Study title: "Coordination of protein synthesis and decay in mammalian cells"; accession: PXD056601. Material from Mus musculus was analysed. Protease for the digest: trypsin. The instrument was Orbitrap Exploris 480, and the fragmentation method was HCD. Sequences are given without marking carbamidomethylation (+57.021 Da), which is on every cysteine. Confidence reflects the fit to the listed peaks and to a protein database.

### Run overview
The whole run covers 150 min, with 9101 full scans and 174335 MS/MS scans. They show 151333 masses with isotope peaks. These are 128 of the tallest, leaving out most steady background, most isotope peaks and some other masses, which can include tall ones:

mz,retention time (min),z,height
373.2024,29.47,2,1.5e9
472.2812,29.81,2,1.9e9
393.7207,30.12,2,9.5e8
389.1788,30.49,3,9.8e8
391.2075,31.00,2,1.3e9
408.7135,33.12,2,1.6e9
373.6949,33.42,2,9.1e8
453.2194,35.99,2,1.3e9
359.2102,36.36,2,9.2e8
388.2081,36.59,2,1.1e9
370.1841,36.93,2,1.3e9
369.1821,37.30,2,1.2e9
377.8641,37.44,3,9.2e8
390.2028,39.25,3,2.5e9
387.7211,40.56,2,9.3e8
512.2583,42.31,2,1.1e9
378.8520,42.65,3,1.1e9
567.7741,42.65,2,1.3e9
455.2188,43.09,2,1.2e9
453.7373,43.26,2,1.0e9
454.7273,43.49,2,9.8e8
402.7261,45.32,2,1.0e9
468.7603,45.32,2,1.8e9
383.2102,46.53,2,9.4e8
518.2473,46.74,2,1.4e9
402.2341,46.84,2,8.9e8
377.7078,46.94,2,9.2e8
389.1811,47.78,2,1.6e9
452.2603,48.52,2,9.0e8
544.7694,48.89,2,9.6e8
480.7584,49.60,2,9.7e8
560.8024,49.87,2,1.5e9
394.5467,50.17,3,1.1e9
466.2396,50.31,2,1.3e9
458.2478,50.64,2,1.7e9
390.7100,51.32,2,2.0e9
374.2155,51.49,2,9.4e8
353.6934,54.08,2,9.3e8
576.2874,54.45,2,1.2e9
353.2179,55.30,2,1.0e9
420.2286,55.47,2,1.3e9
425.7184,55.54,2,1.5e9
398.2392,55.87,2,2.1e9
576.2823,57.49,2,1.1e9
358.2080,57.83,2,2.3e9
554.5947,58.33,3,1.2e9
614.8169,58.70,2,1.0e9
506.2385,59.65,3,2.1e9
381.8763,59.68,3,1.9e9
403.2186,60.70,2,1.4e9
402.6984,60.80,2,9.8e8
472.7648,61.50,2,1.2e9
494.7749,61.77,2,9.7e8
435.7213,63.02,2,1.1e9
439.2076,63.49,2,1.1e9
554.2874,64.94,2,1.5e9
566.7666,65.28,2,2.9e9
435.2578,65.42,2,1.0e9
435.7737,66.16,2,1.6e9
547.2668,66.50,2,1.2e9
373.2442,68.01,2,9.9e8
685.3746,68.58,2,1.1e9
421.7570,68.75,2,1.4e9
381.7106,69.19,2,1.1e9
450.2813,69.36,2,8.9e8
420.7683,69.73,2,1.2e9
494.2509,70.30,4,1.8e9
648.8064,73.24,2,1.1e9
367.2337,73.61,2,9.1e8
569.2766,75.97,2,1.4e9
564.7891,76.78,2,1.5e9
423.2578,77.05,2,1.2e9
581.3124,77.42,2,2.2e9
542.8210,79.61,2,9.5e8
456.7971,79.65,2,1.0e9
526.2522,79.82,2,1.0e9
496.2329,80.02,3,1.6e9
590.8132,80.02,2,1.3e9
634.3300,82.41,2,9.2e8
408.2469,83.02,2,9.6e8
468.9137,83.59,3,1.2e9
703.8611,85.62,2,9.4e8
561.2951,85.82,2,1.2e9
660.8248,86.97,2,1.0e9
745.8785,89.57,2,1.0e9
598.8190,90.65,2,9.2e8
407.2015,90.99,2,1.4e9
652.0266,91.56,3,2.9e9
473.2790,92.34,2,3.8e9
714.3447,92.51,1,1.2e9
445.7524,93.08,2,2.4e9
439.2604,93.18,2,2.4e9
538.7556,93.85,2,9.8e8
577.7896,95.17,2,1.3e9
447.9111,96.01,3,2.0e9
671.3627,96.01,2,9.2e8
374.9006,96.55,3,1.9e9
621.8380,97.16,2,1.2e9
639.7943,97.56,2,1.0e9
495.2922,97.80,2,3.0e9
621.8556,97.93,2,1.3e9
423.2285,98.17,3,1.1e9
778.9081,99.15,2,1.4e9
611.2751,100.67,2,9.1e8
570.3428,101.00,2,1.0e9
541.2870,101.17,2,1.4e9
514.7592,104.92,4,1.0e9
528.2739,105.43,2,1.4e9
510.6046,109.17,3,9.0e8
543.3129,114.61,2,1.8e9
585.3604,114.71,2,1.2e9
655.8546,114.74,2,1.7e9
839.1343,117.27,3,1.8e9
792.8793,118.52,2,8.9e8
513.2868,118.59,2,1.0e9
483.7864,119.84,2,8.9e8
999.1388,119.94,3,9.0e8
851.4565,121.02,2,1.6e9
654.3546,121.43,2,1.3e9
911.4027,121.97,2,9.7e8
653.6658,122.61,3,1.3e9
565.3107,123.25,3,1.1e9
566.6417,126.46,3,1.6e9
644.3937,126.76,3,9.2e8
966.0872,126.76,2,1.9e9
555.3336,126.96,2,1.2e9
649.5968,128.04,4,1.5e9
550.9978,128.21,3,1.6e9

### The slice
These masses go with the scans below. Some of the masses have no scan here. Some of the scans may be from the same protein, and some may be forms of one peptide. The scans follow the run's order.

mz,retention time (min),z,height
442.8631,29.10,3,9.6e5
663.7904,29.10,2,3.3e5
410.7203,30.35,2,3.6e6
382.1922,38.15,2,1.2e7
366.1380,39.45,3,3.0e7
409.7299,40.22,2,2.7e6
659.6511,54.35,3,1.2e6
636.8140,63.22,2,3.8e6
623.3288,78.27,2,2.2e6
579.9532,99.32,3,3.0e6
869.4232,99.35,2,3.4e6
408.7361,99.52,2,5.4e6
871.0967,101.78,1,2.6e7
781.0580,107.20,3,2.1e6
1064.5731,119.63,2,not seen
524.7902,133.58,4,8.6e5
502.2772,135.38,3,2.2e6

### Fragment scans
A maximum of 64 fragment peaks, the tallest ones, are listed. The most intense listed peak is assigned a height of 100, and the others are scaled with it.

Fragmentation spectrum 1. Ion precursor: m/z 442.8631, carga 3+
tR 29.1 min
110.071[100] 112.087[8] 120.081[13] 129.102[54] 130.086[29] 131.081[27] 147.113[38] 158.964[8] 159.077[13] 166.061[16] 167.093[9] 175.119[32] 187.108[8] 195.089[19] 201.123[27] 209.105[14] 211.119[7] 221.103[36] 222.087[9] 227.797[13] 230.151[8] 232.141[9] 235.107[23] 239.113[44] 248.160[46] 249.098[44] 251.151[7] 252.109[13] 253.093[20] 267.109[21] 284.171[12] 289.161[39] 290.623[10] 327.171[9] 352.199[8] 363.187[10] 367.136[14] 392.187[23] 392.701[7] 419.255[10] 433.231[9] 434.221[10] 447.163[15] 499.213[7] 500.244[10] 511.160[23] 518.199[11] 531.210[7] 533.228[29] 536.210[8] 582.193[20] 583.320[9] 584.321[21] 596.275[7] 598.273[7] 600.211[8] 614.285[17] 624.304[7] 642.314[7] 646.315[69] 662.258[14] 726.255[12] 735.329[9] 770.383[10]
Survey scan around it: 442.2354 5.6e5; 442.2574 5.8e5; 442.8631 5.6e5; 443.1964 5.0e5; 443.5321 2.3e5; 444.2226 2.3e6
Best hit: EHM(ox)DAINHDTK
How sure: 99%
Source protein: Structural maintenance of chromosomes protein 3 (Smc3, Q9CW03)
Matched peaks:
- imm. H, 110.071
- y1-18, 129.102
- y1-17, 130.086
- y1, 147.113
- y2-18, 230.151
- a2, 239.113
- y2, 248.160
- b2-18, 249.098
- b2, 267.109
- y3, 363.187
- NHD internal, 367.136
- y4, 500.244
- b4-18, 511.160
- b9-18^2+, 531.210
- b5-64, 536.210
- b5-18, 582.193
- y5-18, 596.275
- b5, 600.211
- y5, 614.285

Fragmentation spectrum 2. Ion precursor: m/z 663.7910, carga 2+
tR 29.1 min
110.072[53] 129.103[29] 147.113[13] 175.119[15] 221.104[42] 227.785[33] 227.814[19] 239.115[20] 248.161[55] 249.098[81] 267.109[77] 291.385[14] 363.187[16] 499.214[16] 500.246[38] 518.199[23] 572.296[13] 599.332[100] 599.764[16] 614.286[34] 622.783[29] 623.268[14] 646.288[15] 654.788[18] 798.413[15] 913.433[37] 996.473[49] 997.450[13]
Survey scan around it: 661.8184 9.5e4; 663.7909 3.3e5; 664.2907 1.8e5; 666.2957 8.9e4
Same neutral mass as scan 1, at another charge and at about the same time. The peaks in common include that scan's b2, y1, y2, y3, y4 and y5.
Best hit: EHM(ox)DAINHDTK
How sure: 99%
Source protein: Structural maintenance of chromosomes protein 3 (Smc3, Q9CW03)
Matched peaks:
- imm. H, 110.072
- y1-18, 129.103
- y1, 147.113
- a2, 239.115
- y2, 248.161
- b2-18, 249.098
- b2, 267.109
- y3, 363.187
- y4, 500.246
- y5, 614.286
- parent-18^2+, 654.788
- y7, 798.413
- y8, 913.433
- y9-64, 996.473

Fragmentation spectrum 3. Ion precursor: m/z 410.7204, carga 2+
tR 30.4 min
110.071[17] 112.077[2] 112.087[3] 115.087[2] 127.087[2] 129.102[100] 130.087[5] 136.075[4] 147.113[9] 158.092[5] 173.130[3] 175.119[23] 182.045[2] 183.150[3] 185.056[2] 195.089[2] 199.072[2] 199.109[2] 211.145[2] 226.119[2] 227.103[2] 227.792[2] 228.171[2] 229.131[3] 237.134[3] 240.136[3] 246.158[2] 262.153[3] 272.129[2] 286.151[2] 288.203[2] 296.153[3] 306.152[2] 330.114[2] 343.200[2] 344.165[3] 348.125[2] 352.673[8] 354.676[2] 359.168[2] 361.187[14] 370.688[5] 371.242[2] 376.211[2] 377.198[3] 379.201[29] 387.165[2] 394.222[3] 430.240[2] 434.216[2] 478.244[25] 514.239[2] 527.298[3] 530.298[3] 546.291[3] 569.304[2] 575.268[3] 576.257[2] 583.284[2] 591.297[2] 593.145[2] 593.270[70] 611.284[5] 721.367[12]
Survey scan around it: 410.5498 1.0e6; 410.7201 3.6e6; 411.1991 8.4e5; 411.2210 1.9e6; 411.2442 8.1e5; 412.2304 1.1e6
Best hit: VKDTMAR
How sure: 99%
Source protein: Structural maintenance of chromosomes protein 3 (Smc3, Q9CW03)
Matched peaks:
- imm. R-17, 112.087
- y1-17, 158.092
- y1, 175.119
- b2-17, 211.145
- b2, 228.171
- y2-17, 229.131
- y2, 246.158
- DTM-18 internal, 330.114
- b3, 343.200
- DTM internal, 348.125
- y6-17^2+, 352.673
- y6^2+, 361.187
- y3, 377.198
- y4, 478.244
- y5, 593.270
- y6, 721.367

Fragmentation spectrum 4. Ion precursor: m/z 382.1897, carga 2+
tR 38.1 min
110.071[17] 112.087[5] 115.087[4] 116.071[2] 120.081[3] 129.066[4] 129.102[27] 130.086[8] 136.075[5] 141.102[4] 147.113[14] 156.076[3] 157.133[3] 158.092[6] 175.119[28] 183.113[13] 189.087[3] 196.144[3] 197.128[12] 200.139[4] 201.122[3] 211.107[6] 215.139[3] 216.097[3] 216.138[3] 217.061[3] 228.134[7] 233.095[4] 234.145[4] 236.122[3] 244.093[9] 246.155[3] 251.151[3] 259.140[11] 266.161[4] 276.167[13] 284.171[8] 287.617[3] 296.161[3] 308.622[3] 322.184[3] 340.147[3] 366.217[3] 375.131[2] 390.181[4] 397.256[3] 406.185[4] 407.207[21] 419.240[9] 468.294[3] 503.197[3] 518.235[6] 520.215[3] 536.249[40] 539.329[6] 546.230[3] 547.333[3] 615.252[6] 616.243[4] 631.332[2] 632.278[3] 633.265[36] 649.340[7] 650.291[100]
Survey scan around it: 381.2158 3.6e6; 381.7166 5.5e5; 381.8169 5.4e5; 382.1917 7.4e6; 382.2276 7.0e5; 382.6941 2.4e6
Best hit: none found

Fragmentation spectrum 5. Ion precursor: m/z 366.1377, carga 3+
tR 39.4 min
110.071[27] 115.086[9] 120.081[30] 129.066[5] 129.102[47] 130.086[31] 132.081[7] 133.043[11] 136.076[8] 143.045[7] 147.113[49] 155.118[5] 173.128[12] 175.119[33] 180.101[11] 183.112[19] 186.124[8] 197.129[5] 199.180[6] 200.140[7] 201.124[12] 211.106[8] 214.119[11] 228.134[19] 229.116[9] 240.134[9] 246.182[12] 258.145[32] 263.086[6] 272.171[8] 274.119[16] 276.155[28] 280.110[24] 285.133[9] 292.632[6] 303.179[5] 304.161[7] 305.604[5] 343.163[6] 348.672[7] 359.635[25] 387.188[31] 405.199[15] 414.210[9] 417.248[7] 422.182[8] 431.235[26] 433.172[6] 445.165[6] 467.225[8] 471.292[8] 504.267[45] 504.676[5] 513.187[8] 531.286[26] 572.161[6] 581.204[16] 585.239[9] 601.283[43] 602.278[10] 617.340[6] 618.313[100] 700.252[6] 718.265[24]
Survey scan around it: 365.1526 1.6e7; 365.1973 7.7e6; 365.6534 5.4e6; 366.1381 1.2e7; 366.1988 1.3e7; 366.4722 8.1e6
Best hit: unidentified

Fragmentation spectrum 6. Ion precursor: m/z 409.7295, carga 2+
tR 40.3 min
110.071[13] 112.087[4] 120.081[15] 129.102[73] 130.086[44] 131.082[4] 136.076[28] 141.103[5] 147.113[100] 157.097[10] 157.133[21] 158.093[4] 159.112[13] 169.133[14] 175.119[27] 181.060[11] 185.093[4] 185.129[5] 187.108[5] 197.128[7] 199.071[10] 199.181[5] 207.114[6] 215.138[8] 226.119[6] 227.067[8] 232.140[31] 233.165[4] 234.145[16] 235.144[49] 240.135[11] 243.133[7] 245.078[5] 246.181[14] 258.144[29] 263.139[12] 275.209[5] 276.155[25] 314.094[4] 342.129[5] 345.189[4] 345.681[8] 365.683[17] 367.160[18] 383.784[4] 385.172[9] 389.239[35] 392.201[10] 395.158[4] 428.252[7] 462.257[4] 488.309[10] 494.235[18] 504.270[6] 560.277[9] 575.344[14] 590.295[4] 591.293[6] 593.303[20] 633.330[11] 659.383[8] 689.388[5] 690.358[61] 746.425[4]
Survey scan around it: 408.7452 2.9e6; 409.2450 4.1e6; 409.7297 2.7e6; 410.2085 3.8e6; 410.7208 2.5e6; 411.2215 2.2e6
Best hit: unknown

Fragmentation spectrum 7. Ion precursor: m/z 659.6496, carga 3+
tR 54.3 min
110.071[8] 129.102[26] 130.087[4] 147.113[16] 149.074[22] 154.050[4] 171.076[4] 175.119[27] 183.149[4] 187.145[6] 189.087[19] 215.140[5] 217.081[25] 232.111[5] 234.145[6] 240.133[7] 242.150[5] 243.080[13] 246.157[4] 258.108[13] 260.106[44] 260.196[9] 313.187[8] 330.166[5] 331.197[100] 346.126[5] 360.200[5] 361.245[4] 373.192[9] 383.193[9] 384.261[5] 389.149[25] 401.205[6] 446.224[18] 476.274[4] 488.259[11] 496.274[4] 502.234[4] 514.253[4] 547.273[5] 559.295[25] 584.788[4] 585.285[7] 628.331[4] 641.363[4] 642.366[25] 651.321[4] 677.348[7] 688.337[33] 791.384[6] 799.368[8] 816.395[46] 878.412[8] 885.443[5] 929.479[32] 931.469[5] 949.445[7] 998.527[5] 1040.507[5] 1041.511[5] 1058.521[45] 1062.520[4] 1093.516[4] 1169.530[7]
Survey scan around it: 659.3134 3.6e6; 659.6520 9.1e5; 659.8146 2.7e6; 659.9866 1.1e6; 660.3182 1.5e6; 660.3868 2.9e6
Best hit: SEEPLKAEGSASNSNSELK
How sure: 99%
Source protein: Lysine-specific demethylase 3B (Kdm3b, Q6ZPY7)
Matched peaks:
- y1-18, 129.102
- y1-17, 130.087
- y1, 147.113
- a2, 189.087
- b2, 217.081
- y2, 260.196
- y6-18^2+, 330.166
- b3, 346.126
- y4, 476.274
- b12-18^2+, 584.788
- y6, 677.348
- y7, 791.384
- y8, 878.412
- y9, 949.445
- y11, 1093.516
- b12-17, 1169.530
Probably mixed in: MQELQEAQNAR [z=2] - y1 175.119, y2 246.157, b2 260.106, y3 360.200, b3 389.149, y4 488.259, b4 502.234, y5 559.295, y6 688.337, y7 816.395, y8 929.479, y9 1058.521

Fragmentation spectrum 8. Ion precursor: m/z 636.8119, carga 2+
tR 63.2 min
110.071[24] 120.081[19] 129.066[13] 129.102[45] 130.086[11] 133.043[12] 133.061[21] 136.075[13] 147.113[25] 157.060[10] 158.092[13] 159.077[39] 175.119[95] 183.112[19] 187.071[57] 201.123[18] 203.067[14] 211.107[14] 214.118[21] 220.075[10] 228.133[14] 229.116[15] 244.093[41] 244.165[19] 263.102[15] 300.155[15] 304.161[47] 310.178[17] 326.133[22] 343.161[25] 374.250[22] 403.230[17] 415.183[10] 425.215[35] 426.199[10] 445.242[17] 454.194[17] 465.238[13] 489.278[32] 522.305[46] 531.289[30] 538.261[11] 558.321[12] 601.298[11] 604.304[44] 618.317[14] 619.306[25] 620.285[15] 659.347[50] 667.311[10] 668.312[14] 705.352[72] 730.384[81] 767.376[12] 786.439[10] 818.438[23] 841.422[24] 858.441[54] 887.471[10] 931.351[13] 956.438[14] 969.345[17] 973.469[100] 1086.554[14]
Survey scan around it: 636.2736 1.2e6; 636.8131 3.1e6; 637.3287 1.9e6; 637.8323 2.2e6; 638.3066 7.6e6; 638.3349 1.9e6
Best hit: DALN(deam)QAQQVER
How sure: 99%
Source protein: CAP-Gly domain-containing linker protein 2 (Clip2, Q9Z0H8)
Matched peaks:
- y1-17, 158.092
- a2, 159.077
- y1, 175.119
- b2, 187.071
- LN(deam)-28 internal, 201.123
- QV internal, 228.133
- LN(deam) internal, 229.116
- N(deam)Q internal, 244.093
- b3, 300.155
- y2, 304.161
- y3, 403.230
- b4, 415.183
- y4, 531.289
- y5, 659.347
- y6, 730.384
- y7-17, 841.422
- y7, 858.441
- y8-17, 956.438
- y8, 973.469
- y9, 1086.554

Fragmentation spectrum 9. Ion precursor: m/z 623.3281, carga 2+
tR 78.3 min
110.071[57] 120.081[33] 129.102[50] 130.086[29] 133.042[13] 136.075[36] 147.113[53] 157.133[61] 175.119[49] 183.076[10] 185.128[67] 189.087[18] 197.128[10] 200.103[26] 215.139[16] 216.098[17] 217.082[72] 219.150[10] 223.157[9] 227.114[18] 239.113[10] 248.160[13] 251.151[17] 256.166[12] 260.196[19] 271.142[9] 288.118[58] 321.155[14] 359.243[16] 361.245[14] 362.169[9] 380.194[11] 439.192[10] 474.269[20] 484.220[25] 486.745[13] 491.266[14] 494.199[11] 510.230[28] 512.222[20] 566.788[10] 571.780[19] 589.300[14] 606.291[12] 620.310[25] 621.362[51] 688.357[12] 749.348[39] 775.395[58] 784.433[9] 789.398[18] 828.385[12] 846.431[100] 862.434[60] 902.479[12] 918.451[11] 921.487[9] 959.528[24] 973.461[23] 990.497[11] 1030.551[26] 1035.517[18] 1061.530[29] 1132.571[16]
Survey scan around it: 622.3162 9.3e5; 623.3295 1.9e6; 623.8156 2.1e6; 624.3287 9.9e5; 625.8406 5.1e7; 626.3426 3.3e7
Best hit: LAAQLEECALK
How sure: 99%
Source protein: Proline/serine-rich coiled-coil protein 1 (Psrc1, Q9D0P7)
Matched peaks:
- y1-18, 129.102
- y1-17, 130.086
- imm. C(cam), 133.042
- y1, 147.113
- a2, 157.133
- b2, 185.128
- b3, 256.166
- y2, 260.196
- AAQ internal, 271.142
- y8-18^2+, 486.745
- y4, 491.266
- y10^2+, 566.788
- y5, 620.310
- y6, 749.348
- y7, 862.434
- y8-17, 973.461
- y8, 990.497
- y9, 1061.530
- y10, 1132.571

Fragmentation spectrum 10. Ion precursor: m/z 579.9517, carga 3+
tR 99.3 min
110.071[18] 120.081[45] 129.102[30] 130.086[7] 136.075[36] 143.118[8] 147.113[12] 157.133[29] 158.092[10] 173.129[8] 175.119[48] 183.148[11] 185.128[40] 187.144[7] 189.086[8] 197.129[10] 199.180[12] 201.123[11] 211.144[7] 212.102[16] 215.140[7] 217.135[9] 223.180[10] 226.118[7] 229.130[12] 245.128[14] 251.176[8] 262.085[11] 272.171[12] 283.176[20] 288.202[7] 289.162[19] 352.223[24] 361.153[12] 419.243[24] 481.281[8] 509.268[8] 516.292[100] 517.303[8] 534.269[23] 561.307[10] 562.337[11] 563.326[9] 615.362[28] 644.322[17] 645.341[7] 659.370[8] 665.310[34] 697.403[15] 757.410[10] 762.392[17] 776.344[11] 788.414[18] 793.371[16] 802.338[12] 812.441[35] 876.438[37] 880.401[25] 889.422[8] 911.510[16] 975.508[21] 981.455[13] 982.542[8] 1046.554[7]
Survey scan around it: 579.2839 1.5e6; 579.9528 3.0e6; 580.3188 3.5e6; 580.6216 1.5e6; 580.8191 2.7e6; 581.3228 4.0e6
Best hit: DKEVTALTSQMDMLR
How sure: 98%
Source protein: CAP-Gly domain-containing linker protein 2 (Clip2, Q9Z0H8)
Matched peaks:
- y1-17, 158.092
- y1, 175.119
- b2-18, 226.118
- y2, 288.202
- y3, 419.243
- y4, 534.269
- b6, 644.322
- y5, 665.310
- b7, 757.410
- y6-17, 776.344
- y6, 793.371
- y7, 880.401
- y8, 981.455

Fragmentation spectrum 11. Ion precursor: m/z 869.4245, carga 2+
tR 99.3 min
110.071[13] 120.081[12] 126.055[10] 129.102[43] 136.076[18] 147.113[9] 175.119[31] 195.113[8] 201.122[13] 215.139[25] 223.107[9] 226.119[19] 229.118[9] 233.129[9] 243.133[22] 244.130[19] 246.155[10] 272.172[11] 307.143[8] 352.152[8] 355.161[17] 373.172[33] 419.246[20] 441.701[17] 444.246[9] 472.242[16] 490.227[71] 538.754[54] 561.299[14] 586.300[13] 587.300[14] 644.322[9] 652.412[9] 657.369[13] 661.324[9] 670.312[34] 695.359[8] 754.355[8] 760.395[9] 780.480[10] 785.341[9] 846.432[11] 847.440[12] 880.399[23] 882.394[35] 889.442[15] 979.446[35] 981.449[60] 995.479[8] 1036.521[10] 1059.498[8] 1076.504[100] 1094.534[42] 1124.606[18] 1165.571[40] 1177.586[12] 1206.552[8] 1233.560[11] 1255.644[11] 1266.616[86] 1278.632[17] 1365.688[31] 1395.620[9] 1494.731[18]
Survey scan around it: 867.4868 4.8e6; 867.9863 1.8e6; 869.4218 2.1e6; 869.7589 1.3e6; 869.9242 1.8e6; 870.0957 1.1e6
Same neutral mass as scan 10, in a different charge state and at about the same time. Recurring here: that scan's b6, y1, y3, y7 and y8.
Best hit: DKEVTALTSQMDMLR
How sure: 99%
Source protein: CAP-Gly domain-containing linker protein 2 (Clip2, Q9Z0H8)
Matched peaks:
- y1, 175.119
- VT internal, 201.122
- LT internal, 215.139
- b2-18, 226.119
- EV internal, 229.118
- b2, 244.130
- b3-18, 355.161
- b3, 373.172
- y3, 419.246
- a4, 444.246
- b4, 472.242
- b6, 644.322
- y7, 880.399
- y8, 981.449
- y9, 1094.534
- y10, 1165.571
- y11, 1266.616
- y12, 1365.688
- y13, 1494.731

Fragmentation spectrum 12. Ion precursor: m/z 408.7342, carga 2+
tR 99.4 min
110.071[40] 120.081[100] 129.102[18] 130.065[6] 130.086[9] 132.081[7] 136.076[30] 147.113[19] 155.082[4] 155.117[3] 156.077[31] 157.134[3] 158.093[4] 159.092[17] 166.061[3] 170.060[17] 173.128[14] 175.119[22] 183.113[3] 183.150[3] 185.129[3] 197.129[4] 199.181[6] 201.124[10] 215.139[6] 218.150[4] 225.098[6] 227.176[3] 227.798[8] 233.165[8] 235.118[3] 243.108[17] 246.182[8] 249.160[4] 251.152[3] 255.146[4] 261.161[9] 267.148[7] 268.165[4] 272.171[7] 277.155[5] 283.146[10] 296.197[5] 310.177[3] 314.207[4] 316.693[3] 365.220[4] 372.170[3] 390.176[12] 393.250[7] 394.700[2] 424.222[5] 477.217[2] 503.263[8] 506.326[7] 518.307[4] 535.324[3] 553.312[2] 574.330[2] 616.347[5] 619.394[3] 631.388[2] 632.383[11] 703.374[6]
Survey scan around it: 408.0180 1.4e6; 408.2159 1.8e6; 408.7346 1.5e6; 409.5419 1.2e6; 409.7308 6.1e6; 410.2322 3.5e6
Best hit: LSLIFSH
How sure: 99%
Source protein: E3 ubiquitin-protein ligase CBL (Cbl, P22682) (or a close relative)
Matched peaks:
- imm. H, 110.071
- imm. F, 120.081
- y1, 156.077
- a2, 173.128
- b2-18, 183.113
- LI-28 internal, 199.181
- b2, 201.124
- y2-18, 225.098
- LI internal, 227.176
- IF-28 internal, 233.165
- y2, 243.108
- IF internal, 261.161
- b3-18, 296.197
- b3, 314.207
- y3-18, 372.170
- y3, 390.176
- y4, 503.263
- y5, 616.347
- y6, 703.374

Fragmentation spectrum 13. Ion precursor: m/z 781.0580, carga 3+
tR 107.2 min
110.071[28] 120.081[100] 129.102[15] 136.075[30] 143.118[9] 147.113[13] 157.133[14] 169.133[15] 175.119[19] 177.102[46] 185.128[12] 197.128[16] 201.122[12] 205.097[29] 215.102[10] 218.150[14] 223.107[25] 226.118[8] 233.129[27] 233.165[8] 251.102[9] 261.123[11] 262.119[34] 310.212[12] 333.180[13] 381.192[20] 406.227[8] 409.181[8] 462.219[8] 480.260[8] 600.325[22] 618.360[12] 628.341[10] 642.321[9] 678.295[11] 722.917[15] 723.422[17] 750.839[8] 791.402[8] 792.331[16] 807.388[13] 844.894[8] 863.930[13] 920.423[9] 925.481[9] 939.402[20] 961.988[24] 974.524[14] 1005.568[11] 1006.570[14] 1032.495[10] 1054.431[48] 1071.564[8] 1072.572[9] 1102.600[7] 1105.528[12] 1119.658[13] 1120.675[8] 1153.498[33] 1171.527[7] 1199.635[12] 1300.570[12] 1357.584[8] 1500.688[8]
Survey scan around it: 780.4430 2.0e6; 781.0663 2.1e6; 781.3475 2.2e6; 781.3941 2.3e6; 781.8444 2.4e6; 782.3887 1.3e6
Best hit: ASPYPVILSLENHCSLEQQR
How sure: 90%
Source protein: 1-phosphatidylinositol 4,5-bisphosphate phosphodiesterase delta-1 (Plcd1, Q8R3B1)
Matched peaks:
- imm. H, 110.071
- imm. Y, 136.075
- y1, 175.119
- PVI internal, 310.212
- y12^2+, 750.839
- y13^2+, 807.388
- y14^2+, 863.930
- y7, 920.423
- y16^2+, 961.988
- y9, 1171.527
- y10, 1300.570
- y12, 1500.688
Probably mixed in: GFGFVDFNSEEDAK [z=2] - y1 147.113, b2 205.097, y2 218.150, b3 262.119, y4 462.219, y6 678.295, y7 792.331, y8 939.402, y9 1054.431, y10 1153.498, y12 1357.584

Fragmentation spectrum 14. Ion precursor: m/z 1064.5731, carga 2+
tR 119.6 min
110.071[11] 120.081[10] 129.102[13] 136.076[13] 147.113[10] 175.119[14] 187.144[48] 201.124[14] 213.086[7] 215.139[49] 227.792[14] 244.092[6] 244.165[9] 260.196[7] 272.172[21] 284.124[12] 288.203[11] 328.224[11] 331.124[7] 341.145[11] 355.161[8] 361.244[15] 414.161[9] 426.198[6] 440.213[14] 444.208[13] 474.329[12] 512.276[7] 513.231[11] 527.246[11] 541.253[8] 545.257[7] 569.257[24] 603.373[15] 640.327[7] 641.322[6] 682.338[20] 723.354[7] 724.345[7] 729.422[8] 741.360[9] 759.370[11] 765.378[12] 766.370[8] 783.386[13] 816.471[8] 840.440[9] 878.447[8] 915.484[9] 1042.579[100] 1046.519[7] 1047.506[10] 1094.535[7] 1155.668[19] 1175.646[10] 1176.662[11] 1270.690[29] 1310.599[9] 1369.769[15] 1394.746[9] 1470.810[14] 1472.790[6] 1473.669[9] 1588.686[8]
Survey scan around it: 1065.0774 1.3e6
Best hit: TILSN(deam)QTVDIPENVEITLK
How sure: 65%
Could also be: TILSNQ(deam)TVDIPENVEITLK (prob. 30%)
Same sequence; the site is what is uncertain.
Source protein: Large ribosomal subunit protein uL6 (Rpl9, P51410)
Matched peaks (first sequence):
- y1-18, 129.102
- y1, 147.113
- a2, 187.144
- LS internal, 201.124
- b2, 215.139
- N(deam)Q internal, 244.092
- y2, 260.196
- b3, 328.224
- SN(deam)Q internal, 331.124
- PEN internal, 341.145
- y3, 361.244
- PENV internal, 440.213
- LSN(deam)Q internal, 444.208
- y4, 474.329
- b5-18, 512.276
- PENVE internal, 569.257
- y5, 603.373
- b6-18, 640.327
- b6-17, 641.322
- PENVEI internal, 682.338
- y7, 816.471
- b8-18, 840.440
- y9, 1042.579
- y10, 1155.668
- y11, 1270.690
- y12, 1369.769
- y13, 1470.810

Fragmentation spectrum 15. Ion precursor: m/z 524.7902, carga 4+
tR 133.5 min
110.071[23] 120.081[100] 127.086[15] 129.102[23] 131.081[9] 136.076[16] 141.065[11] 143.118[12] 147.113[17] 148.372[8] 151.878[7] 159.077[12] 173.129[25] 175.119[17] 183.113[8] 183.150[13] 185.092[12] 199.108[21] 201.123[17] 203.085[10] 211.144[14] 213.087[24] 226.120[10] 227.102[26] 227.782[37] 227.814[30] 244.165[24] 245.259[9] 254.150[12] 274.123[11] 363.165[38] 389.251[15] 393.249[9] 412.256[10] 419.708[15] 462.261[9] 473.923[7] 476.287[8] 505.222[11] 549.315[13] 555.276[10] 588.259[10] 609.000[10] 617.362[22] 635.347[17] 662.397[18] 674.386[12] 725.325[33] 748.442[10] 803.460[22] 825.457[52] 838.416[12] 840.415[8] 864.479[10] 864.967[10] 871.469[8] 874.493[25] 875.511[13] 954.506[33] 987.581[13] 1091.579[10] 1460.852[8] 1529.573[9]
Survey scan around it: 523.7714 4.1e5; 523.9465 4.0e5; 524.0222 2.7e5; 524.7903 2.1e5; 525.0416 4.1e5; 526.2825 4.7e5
Best hit: ASLPDFLDHIIASVVENKK
How sure: 99%
Source protein: Lysine-specific demethylase 3B (Kdm3b, Q6ZPY7)
Matched peaks:
- imm. H, 110.071
- imm. F, 120.081
- y1-18, 129.102
- a2, 131.081
- b2-18, 141.065
- y1, 147.113
- b2, 159.077
- a3, 244.165
- b3-18, 254.150
- y3, 389.251
- y16^3+, 609.000
- y5, 617.362
- PDFLDH internal, 725.325
- y7, 803.460
- y15^2+, 864.479
- y8, 874.493
- y9, 987.581

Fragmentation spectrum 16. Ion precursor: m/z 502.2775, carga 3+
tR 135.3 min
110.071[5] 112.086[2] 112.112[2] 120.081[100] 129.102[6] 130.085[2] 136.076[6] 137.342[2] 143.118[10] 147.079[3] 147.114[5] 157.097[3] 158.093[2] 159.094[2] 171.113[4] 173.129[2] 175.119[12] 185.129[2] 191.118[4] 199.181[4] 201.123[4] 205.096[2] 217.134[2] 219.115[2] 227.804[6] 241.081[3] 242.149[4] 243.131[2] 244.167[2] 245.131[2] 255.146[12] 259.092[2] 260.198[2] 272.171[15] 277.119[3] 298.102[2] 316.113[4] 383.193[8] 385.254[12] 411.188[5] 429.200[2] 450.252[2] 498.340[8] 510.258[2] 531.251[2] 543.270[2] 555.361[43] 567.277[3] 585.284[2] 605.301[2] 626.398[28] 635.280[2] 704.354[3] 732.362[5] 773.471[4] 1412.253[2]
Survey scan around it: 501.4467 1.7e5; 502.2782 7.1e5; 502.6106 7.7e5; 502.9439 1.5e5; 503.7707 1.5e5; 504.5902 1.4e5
Best hit: EEGIVGFFAGLIPR
How sure: 99%
Source protein: Mitochondrial carrier homolog 2 (Mtch2, Q791V5)
Matched peaks:
- imm. R-17, 112.086
- imm. F, 120.081
- VG-28 internal, 129.102
- GI-28 internal, 143.118
- VG internal, 157.097
- y1-17, 158.093
- GI internal, 171.113
- y1, 175.119
- FA-28 internal, 191.118
- GF internal, 205.096
- FA internal, 219.115
- b2-18, 241.081
- AGL internal, 242.149
- y2-17, 255.146
- b2, 259.092
- y2, 272.171
- b3-18, 298.102
- b3, 316.113
- y3, 385.254
- b4-18, 411.188
- b4, 429.200
- y4, 498.340
- b5-18, 510.258
- y5, 555.361
- b6-18, 567.277
- b6, 585.284
- y6, 626.398
- b7, 732.362
- y7, 773.471

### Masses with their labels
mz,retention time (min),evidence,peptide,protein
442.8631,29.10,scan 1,EHM(ox)DAINHDTK,Smc3
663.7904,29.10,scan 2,EHM(ox)DAINHDTK,Smc3
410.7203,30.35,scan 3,VKDTMAR,Smc3
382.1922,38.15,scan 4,not assigned,-
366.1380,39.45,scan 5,not assigned,-
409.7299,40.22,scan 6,not assigned,-
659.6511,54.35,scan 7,SEEPLKAEGSASNSNSELK,Kdm3b
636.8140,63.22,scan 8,DALN(deam)QAQQVER,Clip2
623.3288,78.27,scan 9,LAAQLEECALK,Psrc1
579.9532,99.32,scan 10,DKEVTALTSQMDMLR,Clip2
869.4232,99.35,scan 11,DKEVTALTSQMDMLR,Clip2
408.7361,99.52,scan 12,LSLIFSH,Cbl (or a close relative)
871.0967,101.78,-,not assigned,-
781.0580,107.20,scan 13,ASPYPVILSLENHCSLEQQR,Plcd1
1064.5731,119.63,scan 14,TILSN(deam)QTVDIPENVEITLK (site uncertain),Rpl9
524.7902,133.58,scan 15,ASLPDFLDHIIASVVENKK,Kdm3b
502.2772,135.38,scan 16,EEGIVGFFAGLIPR,Mtch2

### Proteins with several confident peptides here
- Scans 1, 2 and 3: 2 peptides of Structural maintenance of chromosomes protein 3 (Smc3, Q9CW03). These scans cover residues 873-879 and 910-920 of its 1217 residues.
- Scans 7 and 15: 2 peptides of Lysine-specific demethylase 3B (Kdm3b, Q6ZPY7). These scans cover residues 1189-1207 and 1331-1349 of its 1762 residues.
- Scans 8, 10 and 11: 2 peptides of CAP-Gly domain-containing linker protein 2 (Clip2, Q9Z0H8). These scans cover residues 837-851 and 1000-1010 of its 1047 residues.